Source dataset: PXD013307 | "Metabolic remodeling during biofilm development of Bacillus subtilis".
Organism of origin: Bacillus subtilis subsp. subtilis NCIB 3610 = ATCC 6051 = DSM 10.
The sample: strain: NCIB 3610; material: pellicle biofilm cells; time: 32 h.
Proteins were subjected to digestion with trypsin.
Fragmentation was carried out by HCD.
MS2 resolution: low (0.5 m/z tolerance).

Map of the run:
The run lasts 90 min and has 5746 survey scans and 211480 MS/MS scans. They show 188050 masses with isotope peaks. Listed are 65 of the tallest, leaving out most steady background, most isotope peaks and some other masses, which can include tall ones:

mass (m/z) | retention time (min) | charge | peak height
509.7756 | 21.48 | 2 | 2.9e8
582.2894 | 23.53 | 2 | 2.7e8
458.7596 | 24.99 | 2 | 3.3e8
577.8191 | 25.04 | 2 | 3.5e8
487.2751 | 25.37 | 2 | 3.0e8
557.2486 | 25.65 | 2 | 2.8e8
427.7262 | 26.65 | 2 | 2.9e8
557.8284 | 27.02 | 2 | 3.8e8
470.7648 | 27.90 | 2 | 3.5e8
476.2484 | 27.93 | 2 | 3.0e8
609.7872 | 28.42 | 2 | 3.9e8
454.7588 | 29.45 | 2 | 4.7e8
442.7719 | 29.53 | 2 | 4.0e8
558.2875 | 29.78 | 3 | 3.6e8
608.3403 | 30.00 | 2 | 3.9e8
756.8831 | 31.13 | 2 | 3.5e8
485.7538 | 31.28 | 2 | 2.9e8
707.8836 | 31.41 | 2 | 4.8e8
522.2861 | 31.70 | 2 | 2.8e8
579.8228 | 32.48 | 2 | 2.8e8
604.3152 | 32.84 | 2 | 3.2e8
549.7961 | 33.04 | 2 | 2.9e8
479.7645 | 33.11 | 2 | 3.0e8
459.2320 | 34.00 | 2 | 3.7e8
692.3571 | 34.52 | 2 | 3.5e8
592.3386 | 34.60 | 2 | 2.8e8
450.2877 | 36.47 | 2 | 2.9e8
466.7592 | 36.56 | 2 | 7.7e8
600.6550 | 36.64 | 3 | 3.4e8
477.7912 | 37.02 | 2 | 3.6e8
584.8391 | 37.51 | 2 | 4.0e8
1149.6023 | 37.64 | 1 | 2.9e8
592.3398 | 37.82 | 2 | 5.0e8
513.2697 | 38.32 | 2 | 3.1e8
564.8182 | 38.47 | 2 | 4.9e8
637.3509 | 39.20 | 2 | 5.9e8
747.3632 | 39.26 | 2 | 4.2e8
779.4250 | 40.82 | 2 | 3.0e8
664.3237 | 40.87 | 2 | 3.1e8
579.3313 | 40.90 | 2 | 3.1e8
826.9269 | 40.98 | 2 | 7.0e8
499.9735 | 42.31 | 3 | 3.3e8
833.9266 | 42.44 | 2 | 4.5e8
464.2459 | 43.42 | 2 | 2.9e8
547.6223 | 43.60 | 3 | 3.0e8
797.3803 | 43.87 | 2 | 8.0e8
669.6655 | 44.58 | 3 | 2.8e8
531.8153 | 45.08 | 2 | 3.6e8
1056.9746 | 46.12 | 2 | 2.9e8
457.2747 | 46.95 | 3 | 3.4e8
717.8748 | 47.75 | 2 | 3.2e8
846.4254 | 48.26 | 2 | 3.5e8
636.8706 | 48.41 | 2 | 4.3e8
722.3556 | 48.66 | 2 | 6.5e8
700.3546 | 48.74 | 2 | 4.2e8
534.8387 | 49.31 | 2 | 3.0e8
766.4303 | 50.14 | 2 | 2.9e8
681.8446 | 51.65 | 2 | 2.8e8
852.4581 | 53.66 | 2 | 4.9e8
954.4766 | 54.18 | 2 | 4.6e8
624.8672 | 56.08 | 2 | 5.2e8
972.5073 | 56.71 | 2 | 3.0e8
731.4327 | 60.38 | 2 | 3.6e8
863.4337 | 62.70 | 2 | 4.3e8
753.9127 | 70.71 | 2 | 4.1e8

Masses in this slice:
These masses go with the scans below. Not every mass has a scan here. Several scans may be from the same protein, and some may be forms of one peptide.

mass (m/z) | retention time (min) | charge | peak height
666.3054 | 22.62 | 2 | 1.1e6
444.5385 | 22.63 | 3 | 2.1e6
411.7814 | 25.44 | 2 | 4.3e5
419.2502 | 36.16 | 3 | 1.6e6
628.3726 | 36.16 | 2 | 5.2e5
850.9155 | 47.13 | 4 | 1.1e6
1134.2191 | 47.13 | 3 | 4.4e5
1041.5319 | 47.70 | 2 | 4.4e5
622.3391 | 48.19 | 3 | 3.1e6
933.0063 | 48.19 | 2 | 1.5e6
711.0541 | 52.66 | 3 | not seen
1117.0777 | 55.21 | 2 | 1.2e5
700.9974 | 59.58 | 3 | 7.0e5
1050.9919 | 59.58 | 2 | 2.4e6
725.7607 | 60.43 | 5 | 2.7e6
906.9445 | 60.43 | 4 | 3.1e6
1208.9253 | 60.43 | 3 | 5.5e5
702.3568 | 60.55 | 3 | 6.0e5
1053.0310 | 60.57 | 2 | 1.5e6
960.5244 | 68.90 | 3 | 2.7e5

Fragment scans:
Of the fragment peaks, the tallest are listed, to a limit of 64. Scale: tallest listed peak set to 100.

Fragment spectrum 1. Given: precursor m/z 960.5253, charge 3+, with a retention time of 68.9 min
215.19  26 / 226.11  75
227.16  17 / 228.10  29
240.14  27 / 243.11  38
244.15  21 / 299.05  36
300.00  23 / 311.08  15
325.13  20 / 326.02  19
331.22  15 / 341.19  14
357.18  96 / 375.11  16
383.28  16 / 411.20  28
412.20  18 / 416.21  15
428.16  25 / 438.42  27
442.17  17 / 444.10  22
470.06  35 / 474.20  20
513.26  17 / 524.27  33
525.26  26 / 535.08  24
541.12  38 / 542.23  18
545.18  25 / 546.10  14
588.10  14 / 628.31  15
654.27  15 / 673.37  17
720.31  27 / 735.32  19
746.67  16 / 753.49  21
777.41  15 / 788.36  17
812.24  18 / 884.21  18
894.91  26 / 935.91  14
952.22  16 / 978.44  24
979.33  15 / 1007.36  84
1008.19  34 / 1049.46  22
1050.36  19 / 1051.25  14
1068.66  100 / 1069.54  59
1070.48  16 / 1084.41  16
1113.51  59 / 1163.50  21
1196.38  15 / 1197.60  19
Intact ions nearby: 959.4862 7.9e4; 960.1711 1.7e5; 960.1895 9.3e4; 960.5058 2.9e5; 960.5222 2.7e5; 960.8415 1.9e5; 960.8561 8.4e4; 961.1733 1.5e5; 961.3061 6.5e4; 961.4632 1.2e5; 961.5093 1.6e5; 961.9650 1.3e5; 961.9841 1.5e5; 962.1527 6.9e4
Ion assignments: 375.11 = y3, 1068.66 = y9, 535.08 = y9^2, 1007.36 = y19^2, 240.14 = b4^2, 978.44 = b9, 1049.46 = b10, 1196.38 = b23^2, 979.33 = b9 isotope, 1069.54 = y9 isotope
Peptide: LIHDGDTLIAGGFGLC[Carbamidomethyl]GIPEQLILSIR picked at isotope +1
Estimated probability: 0.55
Other contenders: none close
Source protein: Probable succinyl-CoA:3-ketoacid coenzyme A transferase subunit A (scoA, P42315), if the peptide is right

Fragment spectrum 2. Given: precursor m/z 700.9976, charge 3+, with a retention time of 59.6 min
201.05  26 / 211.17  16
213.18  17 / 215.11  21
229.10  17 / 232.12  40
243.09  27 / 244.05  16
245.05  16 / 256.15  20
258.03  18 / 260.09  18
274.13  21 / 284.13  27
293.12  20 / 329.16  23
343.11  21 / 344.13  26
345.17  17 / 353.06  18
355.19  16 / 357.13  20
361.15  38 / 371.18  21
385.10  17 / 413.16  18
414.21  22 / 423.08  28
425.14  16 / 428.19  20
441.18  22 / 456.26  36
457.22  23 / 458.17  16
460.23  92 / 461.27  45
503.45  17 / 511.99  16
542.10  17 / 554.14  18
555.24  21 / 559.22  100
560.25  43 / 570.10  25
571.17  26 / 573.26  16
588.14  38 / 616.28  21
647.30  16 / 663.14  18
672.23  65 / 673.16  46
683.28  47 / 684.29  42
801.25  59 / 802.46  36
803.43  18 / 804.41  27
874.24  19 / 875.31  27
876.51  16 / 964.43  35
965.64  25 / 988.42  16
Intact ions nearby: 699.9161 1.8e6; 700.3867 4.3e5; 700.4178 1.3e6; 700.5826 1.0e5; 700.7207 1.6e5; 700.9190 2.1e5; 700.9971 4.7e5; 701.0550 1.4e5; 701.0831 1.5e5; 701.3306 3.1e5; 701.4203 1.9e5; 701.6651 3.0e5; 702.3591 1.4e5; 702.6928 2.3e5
Ion assignments: 232.12 = y2, 361.15 = y3, 460.23 = y4, 559.22 = y5, 672.23 = y6, 801.25 = y7, 964.43 = y8, 274.13 = b3, 343.11 = y3-H2O, 344.13 = y3-NH3, 256.15 = b3-H2O, 560.25 = y5 isotope
Peptide: SSVC[Carbamidomethyl]FDAPSWYELVVEGR
Estimated probability: 0.90
Other contenders: none close
Source protein: Octanoyltransferase LipM (lipM, P54511)

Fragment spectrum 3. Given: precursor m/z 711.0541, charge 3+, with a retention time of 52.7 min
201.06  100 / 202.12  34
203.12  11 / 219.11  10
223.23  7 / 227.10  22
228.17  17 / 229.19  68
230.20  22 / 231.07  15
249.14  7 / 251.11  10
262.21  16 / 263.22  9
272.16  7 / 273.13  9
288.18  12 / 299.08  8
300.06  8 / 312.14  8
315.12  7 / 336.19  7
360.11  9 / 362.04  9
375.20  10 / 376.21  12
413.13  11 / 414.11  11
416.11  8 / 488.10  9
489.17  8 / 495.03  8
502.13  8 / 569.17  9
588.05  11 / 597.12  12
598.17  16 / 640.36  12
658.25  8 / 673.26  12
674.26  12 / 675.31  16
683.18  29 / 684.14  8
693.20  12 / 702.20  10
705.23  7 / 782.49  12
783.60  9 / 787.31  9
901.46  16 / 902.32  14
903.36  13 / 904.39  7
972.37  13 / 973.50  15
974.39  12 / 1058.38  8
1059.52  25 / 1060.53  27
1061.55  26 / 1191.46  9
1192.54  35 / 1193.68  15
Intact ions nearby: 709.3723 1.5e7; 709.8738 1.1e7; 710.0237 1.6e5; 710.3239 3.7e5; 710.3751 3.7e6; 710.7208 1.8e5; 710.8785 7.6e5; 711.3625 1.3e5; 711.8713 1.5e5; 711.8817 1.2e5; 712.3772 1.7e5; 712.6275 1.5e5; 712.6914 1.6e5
Ion assignments: none made
Peptide: no reliable match

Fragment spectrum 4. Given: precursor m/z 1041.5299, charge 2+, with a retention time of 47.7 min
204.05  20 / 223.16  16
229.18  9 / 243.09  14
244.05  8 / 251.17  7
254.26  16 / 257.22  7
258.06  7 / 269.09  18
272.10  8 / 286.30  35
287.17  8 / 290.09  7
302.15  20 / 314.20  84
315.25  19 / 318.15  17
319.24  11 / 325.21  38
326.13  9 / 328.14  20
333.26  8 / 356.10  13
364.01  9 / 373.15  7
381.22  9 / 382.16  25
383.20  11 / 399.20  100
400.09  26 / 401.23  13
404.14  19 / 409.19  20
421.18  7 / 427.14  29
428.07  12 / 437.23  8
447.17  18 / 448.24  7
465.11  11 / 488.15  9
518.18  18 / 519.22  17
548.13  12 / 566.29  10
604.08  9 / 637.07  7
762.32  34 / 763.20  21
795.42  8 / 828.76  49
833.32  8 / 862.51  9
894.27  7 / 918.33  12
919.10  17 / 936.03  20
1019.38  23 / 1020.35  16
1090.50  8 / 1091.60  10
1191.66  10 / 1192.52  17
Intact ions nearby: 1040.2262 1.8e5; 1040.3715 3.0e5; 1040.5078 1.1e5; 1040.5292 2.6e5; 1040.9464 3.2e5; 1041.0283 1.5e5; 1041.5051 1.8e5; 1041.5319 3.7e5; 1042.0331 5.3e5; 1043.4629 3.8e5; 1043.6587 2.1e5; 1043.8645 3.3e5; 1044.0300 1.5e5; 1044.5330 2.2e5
Ion assignments: 204.05 = y2, 333.26 = y3, 404.14 = y4, 762.32 = y8, 918.33 = y10, 1019.38 = y11, 1090.50 = y12, 1191.66 = y13, 828.76 = y17^2, 257.22 = b4, 314.20 = b5, 427.14 = b6, 409.19 = b6-H2O, 399.20 = a6, 763.20 = y8 isotope, 1020.35 = y11 isotope
Peptide: AGGAGIPGFYTATGVGTSIAEGK
Estimated probability: 0.99
Other contenders: none close
Source protein: Probable succinyl-CoA:3-ketoacid coenzyme A transferase subunit A (scoA, P42315)

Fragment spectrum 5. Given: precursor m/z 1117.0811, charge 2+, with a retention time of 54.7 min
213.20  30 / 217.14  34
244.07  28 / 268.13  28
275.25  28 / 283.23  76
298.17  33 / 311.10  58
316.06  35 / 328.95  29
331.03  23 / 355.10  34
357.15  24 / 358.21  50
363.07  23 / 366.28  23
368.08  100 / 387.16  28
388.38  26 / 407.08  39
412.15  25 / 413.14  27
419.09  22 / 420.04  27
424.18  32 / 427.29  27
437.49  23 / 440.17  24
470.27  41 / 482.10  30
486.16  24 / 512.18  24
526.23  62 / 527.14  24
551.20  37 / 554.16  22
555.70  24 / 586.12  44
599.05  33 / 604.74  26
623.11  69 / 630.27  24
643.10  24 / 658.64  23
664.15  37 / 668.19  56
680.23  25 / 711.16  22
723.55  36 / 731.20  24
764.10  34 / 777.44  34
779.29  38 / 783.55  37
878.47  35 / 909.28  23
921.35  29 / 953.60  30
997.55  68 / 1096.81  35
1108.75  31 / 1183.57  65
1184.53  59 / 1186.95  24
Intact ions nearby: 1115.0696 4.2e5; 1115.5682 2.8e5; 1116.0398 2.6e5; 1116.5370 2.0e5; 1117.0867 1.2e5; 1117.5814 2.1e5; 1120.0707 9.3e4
Ion assignments: 275.25 = y2, 630.27 = y5, 777.44 = y6, 997.55 = y8, 1183.57 = y10, 783.55 = y14^2, 311.10 = b2, 368.08 = b3, 554.16 = b4, 668.19 = b5, 283.23 = a2, 526.23 = a4, 1184.53 = y10 isotope
Peptide: FYGWNPATLSVGYFQNIKK
Estimated probability: 0.99
Other contenders: none close
Source protein: Octanoyltransferase LipM (lipM, P54511)

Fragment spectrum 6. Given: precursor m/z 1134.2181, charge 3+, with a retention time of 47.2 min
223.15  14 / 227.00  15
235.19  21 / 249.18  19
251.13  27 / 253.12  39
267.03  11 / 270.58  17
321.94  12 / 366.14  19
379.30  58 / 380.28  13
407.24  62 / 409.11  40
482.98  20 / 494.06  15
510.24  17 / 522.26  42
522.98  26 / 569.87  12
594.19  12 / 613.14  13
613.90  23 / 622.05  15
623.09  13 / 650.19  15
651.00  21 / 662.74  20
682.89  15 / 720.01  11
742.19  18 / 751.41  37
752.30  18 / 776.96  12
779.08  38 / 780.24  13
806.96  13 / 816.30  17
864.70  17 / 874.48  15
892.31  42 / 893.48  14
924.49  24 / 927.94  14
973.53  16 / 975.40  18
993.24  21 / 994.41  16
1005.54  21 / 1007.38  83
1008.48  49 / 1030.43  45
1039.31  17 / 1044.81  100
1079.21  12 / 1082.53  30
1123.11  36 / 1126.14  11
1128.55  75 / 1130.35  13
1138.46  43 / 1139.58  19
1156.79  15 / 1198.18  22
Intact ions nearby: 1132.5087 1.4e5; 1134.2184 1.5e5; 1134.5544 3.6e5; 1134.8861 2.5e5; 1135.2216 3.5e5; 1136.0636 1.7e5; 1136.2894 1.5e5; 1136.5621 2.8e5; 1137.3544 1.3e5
Ion assignments: 409.11 = y3, 1007.38 = y9, 1138.46 = y10, 682.89 = y12^2, 751.41 = y13^2, 973.53 = y17^2, 1030.43 = y18^2, 1123.11 = y20^2, 1044.81 = y27^3, 407.24 = b4, 522.26 = b5, 650.19 = b6, 779.08 = b7, 892.31 = b8, 993.24 = b9, 975.40 = b9-H2O, 569.87 = y10^2 or b10-H2O^2, 780.24 = b7 isotope, 893.48 = b8 isotope, 994.41 = b9 isotope, 1008.48 = y9 isotope, 1139.58 = y10 isotope
Peptide: GVLHDQELTYSVIVSEEHPEMPATVTEAYR
Estimated probability: 0.99
Other contenders: none close
Source protein: Octanoyltransferase LipM (lipM, P54511)

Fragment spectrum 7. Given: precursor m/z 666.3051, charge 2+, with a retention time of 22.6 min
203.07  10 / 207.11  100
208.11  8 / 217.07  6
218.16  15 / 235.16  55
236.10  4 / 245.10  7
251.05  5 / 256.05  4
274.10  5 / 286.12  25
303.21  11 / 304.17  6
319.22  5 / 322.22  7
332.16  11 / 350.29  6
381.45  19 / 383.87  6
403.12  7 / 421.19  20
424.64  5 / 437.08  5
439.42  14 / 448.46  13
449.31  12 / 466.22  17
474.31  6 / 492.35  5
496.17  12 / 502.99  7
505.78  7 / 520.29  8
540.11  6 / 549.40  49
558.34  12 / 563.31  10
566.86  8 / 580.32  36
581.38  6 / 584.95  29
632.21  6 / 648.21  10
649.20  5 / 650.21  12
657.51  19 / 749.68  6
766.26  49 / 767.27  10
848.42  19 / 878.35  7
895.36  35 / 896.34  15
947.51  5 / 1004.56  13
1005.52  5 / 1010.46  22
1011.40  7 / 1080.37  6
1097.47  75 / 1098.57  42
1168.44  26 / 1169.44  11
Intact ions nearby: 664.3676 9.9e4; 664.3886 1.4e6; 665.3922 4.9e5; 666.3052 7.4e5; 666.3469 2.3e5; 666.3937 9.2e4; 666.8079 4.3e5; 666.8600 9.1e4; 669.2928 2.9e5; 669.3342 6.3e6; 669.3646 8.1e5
Ion assignments: 303.21 = y2, 466.22 = y3, 580.32 = y4, 766.26 = y5, 383.87 = y5^2, 895.36 = y6, 448.46 = y6^2, 1010.46 = y7, 505.78 = y7^2, 1097.47 = y8, 549.40 = y8^2, 1168.44 = y9, 584.95 = y9^2, 235.16 = b2, 322.22 = b3, 437.08 = b4, 286.12 = y2-NH3, 563.31 = y4-NH3, 878.35 = y6-NH3, 439.42 = y6-H2O^2, 1080.37 = y8-NH3, 217.07 = b2-H2O, 207.11 = a2, 657.51 = precursor-H2O^2, 581.38 = y4 isotope, 767.27 = y5 isotope, 896.34 = y6 isotope, 1098.57 = y8 isotope, 1169.44 = y9 isotope
Peptide: YASDEWNYKR
Estimated probability: 0.99
Other contenders: none close
Source protein: Octanoyltransferase LipM (lipM, P54511)

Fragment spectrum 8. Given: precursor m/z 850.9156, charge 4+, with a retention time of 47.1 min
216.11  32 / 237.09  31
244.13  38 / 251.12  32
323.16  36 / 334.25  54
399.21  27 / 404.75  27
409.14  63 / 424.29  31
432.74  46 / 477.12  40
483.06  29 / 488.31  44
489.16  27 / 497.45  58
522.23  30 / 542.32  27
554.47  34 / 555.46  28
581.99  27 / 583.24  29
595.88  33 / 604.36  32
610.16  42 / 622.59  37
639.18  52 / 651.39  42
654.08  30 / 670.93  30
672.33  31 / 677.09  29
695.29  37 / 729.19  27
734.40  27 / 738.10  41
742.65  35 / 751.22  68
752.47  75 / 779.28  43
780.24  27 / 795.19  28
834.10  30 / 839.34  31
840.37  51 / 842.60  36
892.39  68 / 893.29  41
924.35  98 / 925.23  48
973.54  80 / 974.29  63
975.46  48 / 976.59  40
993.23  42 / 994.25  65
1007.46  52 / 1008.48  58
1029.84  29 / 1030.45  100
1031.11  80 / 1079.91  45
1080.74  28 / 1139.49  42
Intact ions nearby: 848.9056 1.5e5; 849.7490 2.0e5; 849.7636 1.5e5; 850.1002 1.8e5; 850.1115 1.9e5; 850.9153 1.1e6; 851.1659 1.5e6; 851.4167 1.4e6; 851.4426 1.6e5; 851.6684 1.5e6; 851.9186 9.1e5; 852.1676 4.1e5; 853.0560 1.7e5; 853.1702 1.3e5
Same neutral mass as scan 6, at another charge and at about the same time. Shared peaks include scan 6's b5, b7, b8, y3, y9, y17^2 and y18^2.
Ion assignments: 409.14 = y3, 639.18 = y5, 839.34 = y7, 1007.46 = y9, 924.35 = y16^2, 973.54 = y17^2, 1030.45 = y18^2, 1079.91 = y19^2, 522.23 = b5, 779.28 = b7, 892.39 = b8, 780.24 = b7 isotope, 893.29 = b8 isotope
Peptide: GVLHDQELTYSVIVSEEHPEMPATVTEAYR
Estimated probability: 0.90
Other contenders: none close
Source protein: Octanoyltransferase LipM (lipM, P54511)

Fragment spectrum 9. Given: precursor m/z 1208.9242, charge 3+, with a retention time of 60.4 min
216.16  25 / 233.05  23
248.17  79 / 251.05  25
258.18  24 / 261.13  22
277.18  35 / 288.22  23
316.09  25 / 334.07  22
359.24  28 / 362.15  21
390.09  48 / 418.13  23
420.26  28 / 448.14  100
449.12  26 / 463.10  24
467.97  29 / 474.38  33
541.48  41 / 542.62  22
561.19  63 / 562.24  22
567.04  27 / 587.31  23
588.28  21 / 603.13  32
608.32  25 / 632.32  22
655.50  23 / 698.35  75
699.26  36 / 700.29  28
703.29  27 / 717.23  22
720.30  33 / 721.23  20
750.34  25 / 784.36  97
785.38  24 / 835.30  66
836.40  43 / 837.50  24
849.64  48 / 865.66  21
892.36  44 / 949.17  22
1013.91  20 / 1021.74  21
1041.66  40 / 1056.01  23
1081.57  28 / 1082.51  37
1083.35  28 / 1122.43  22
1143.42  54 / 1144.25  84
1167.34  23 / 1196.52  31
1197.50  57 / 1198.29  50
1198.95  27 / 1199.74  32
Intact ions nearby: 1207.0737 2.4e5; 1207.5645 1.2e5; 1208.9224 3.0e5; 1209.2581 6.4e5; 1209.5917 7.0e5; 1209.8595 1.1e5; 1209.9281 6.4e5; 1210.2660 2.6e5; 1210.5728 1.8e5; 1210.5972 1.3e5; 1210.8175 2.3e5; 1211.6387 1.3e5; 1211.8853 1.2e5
Ion assignments: 248.17 = y2, 448.14 = y4, 561.19 = y5, 698.35 = y6, 835.30 = y7, 418.13 = y7^2, 467.97 = y8^2, 1081.57 = y9, 541.48 = y9^2, 1196.52 = y10, 655.50 = y11^2, 784.36 = y13^2, 892.36 = y15^2, 1143.42 = y19^2, 334.07 = b3, 463.10 = b4, 865.66 = b15^2, 316.09 = b3-H2O, 603.13 = b6-H2O, 449.12 = y4 isotope, 562.24 = y5 isotope, 699.26 = y6 isotope, 836.40 = y7 isotope
Peptide: EGFETGLNIHLEPYELSQEELDFVHHLAETK
Estimated probability: 0.99
Other contenders: none close
Source protein: Octanoyltransferase LipM (lipM, P54511)

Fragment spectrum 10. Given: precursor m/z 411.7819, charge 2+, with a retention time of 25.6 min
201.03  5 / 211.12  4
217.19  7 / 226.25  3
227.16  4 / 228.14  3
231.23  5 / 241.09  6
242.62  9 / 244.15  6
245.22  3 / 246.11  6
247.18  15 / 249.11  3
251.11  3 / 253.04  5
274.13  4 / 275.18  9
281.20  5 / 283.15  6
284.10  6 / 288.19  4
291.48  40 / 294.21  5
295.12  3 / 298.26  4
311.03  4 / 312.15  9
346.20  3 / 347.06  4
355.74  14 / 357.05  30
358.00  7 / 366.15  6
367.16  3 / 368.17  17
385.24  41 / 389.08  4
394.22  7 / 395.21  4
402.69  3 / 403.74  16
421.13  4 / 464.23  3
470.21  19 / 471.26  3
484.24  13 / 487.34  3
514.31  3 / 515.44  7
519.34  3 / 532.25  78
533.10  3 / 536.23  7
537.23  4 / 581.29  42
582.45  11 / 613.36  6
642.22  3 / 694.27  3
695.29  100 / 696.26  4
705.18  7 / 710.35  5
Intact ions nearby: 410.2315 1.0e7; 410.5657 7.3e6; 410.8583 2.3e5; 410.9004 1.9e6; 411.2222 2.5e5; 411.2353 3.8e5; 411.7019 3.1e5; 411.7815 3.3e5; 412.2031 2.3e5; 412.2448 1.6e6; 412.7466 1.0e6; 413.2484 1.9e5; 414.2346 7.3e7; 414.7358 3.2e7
Ion assignments: none made
Peptide: unidentified

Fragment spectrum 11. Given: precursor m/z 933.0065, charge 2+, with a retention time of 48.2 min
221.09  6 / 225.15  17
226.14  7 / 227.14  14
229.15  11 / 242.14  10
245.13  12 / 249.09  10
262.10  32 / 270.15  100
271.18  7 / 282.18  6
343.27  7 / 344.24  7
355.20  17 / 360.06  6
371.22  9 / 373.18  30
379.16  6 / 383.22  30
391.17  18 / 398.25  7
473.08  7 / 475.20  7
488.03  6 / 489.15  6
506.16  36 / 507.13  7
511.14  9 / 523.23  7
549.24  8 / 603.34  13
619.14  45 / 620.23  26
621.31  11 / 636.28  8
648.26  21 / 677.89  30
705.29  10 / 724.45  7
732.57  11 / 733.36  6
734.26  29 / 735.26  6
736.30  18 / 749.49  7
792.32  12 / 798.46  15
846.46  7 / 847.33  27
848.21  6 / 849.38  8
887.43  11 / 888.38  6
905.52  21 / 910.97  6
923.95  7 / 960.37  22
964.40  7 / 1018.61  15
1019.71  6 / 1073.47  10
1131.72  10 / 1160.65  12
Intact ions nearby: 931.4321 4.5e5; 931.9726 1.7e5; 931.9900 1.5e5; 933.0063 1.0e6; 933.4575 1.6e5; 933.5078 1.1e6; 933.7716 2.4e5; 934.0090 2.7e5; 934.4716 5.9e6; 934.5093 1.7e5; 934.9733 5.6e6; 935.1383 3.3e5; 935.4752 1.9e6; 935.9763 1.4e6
Ion assignments: 262.10 = y2, 391.17 = y3, 506.16 = y4, 619.14 = y5, 734.26 = y6, 847.33 = y7, 960.37 = y8, 1073.47 = y9, 1160.65 = y10, 677.89 = y12^2, 798.46 = y14^2, 270.15 = b3, 383.22 = b4, 511.14 = b5, 648.26 = b6, 705.29 = b7, 792.32 = b8, 905.52 = b9, 1018.61 = b10, 1131.72 = b11, 245.13 = y2-NH3, 887.43 = b9-H2O, 242.14 = a3, 355.20 = a4, 923.95 = precursor-H2O^2, 507.13 = y4 isotope, 735.26 = y6 isotope, 848.21 = y7 isotope, 1019.71 = b10 isotope
Peptide: GVILQHGSILLDLDEDK
Estimated probability: 0.99
Other contenders: none close
Source protein: Octanoyltransferase LipM (lipM, P54511)

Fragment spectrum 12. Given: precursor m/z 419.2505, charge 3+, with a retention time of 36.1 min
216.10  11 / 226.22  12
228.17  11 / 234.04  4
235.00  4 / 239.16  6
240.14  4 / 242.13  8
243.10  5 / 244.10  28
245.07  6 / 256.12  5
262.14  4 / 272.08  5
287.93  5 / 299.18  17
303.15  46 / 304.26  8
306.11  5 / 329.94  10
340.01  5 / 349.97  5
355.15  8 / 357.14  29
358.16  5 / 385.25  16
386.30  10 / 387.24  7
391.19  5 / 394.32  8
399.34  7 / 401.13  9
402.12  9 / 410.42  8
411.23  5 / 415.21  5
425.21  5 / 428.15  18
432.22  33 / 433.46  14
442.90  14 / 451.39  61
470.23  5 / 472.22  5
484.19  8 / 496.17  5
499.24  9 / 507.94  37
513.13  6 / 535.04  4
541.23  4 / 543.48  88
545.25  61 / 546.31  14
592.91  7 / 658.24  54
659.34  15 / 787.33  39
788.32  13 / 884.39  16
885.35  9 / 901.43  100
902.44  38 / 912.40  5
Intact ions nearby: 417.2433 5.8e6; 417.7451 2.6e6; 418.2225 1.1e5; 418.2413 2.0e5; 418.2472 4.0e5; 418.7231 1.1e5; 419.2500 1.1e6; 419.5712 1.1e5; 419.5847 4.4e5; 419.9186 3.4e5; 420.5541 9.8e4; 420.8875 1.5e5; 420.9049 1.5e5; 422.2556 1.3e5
Ion assignments: 303.15 = y2, 432.22 = y3, 545.25 = y4, 658.24 = y5, 329.94 = y5^2, 787.33 = y6, 394.32 = y6^2, 901.43 = y7, 451.39 = y7^2, 507.94 = y8^2, 543.48 = y9^2, 592.91 = y10^2, 242.13 = b3, 355.15 = b4, 541.23 = b10^2, 385.25 = y6-H2O^2, 884.39 = y7-NH3, 226.22 = b5-H2O^2, 499.24 = y8-NH3^2 or y8-H2O^2, 546.31 = y4 isotope, 659.34 = y5 isotope, 788.32 = y6 isotope, 885.35 = y7-NH3 isotope, 902.44 = y7 isotope
Peptide: AVAINELIEKR
Estimated probability: 0.99
Other contenders: none close
Source protein: Octanoyltransferase LipM (lipM, P54511)

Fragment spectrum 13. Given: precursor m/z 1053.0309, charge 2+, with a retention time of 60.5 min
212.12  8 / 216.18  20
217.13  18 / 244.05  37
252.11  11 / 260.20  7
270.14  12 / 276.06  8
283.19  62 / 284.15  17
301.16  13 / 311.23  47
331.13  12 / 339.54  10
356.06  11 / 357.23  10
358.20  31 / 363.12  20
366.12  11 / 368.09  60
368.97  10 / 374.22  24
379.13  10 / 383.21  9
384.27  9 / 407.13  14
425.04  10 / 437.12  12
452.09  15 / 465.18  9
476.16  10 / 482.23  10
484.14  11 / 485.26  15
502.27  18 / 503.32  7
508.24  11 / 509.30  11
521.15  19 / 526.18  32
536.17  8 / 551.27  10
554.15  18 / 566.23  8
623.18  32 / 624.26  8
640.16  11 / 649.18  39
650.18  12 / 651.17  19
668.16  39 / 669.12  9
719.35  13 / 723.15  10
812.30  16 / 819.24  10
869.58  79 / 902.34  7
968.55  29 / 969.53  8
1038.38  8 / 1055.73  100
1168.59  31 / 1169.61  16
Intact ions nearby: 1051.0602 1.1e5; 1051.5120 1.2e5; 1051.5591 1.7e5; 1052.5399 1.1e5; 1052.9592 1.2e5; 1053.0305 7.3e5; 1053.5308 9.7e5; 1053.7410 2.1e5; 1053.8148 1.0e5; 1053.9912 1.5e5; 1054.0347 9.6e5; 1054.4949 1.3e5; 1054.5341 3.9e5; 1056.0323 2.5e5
Relative to scan 5, the neutral mass is about 128.10 Da lighter. The peaks in common include scan 5's b2, b3, b4 and b5. Shifted by that mass, divided by the ion's charge: scan 5's y5 to 502.27 (y4 here), y6 to 649.18 (y5 here), y10 to 1055.73 (y9 here), y14^2 to 719.35 (y13^2 here).
Ion assignments: 260.20 = y2, 374.22 = y3, 502.27 = y4, 649.18 = y5, 812.30 = y6, 968.55 = y8, 1055.73 = y9, 1168.59 = y10, 719.35 = y13^2, 311.23 = b2, 368.09 = b3, 554.15 = b4, 668.16 = b5, 485.26 = y4-NH3, 536.17 = b4-H2O, 651.17 = b5-NH3, 819.24 = b7-NH3, 283.19 = a2, 526.18 = a4, 640.16 = a5, 869.58 = y7 or y15^2, 368.97 = b3 isotope, 503.32 = y4 isotope, 669.12 = b5 isotope, 969.53 = y8 isotope, 1169.61 = y10 isotope
Peptide: FYGWNPATLSVGYFQNIK
Estimated probability: 0.99
Other contenders: none close
Source protein: Octanoyltransferase LipM (lipM, P54511)

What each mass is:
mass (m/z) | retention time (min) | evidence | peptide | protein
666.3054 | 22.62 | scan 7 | YASDEWNYKR | lipM
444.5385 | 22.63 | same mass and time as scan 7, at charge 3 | YASDEWNYKR | lipM
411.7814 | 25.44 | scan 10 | unassigned | -
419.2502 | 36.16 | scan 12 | AVAINELIEKR | lipM
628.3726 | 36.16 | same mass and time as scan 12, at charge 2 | AVAINELIEKR | lipM
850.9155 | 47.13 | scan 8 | GVLHDQELTYSVIVSEEHPEMPATVTEAYR | lipM
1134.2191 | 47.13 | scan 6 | GVLHDQELTYSVIVSEEHPEMPATVTEAYR | lipM
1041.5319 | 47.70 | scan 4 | AGGAGIPGFYTATGVGTSIAEGK | scoA
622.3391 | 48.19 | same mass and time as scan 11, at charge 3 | GVILQHGSILLDLDEDK | lipM
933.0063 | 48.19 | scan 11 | GVILQHGSILLDLDEDK | lipM
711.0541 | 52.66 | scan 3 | unassigned | -
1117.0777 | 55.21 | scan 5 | FYGWNPATLSVGYFQNIKK | lipM
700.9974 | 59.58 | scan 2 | SSVC[Carbamidomethyl]FDAPSWYELVVEGR | lipM
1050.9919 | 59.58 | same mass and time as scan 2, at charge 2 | SSVC[Carbamidomethyl]FDAPSWYELVVEGR | lipM
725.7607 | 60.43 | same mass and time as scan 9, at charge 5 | EGFETGLNIHLEPYELSQEELDFVHHLAETK | lipM
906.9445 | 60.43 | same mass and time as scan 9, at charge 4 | EGFETGLNIHLEPYELSQEELDFVHHLAETK | lipM
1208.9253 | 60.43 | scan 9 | EGFETGLNIHLEPYELSQEELDFVHHLAETK | lipM
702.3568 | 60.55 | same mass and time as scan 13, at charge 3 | FYGWNPATLSVGYFQNIK | lipM
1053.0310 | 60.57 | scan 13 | FYGWNPATLSVGYFQNIK | lipM
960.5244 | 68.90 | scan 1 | LIHDGDTLIAGGFGLC[Carbamidomethyl]GIPEQLILSIR picked at isotope +1 (uncertain) | scoA, if the peptide is right

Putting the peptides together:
- Scans 2, 5, 6, 7, 8, 9, 11, 12 and 13: 8 peptides of Octanoyltransferase LipM (lipM, P54511). These scans cover residues 41-59, 82-111, 147-164, 176-192, 216-226 and 238-278 of its 278 residues.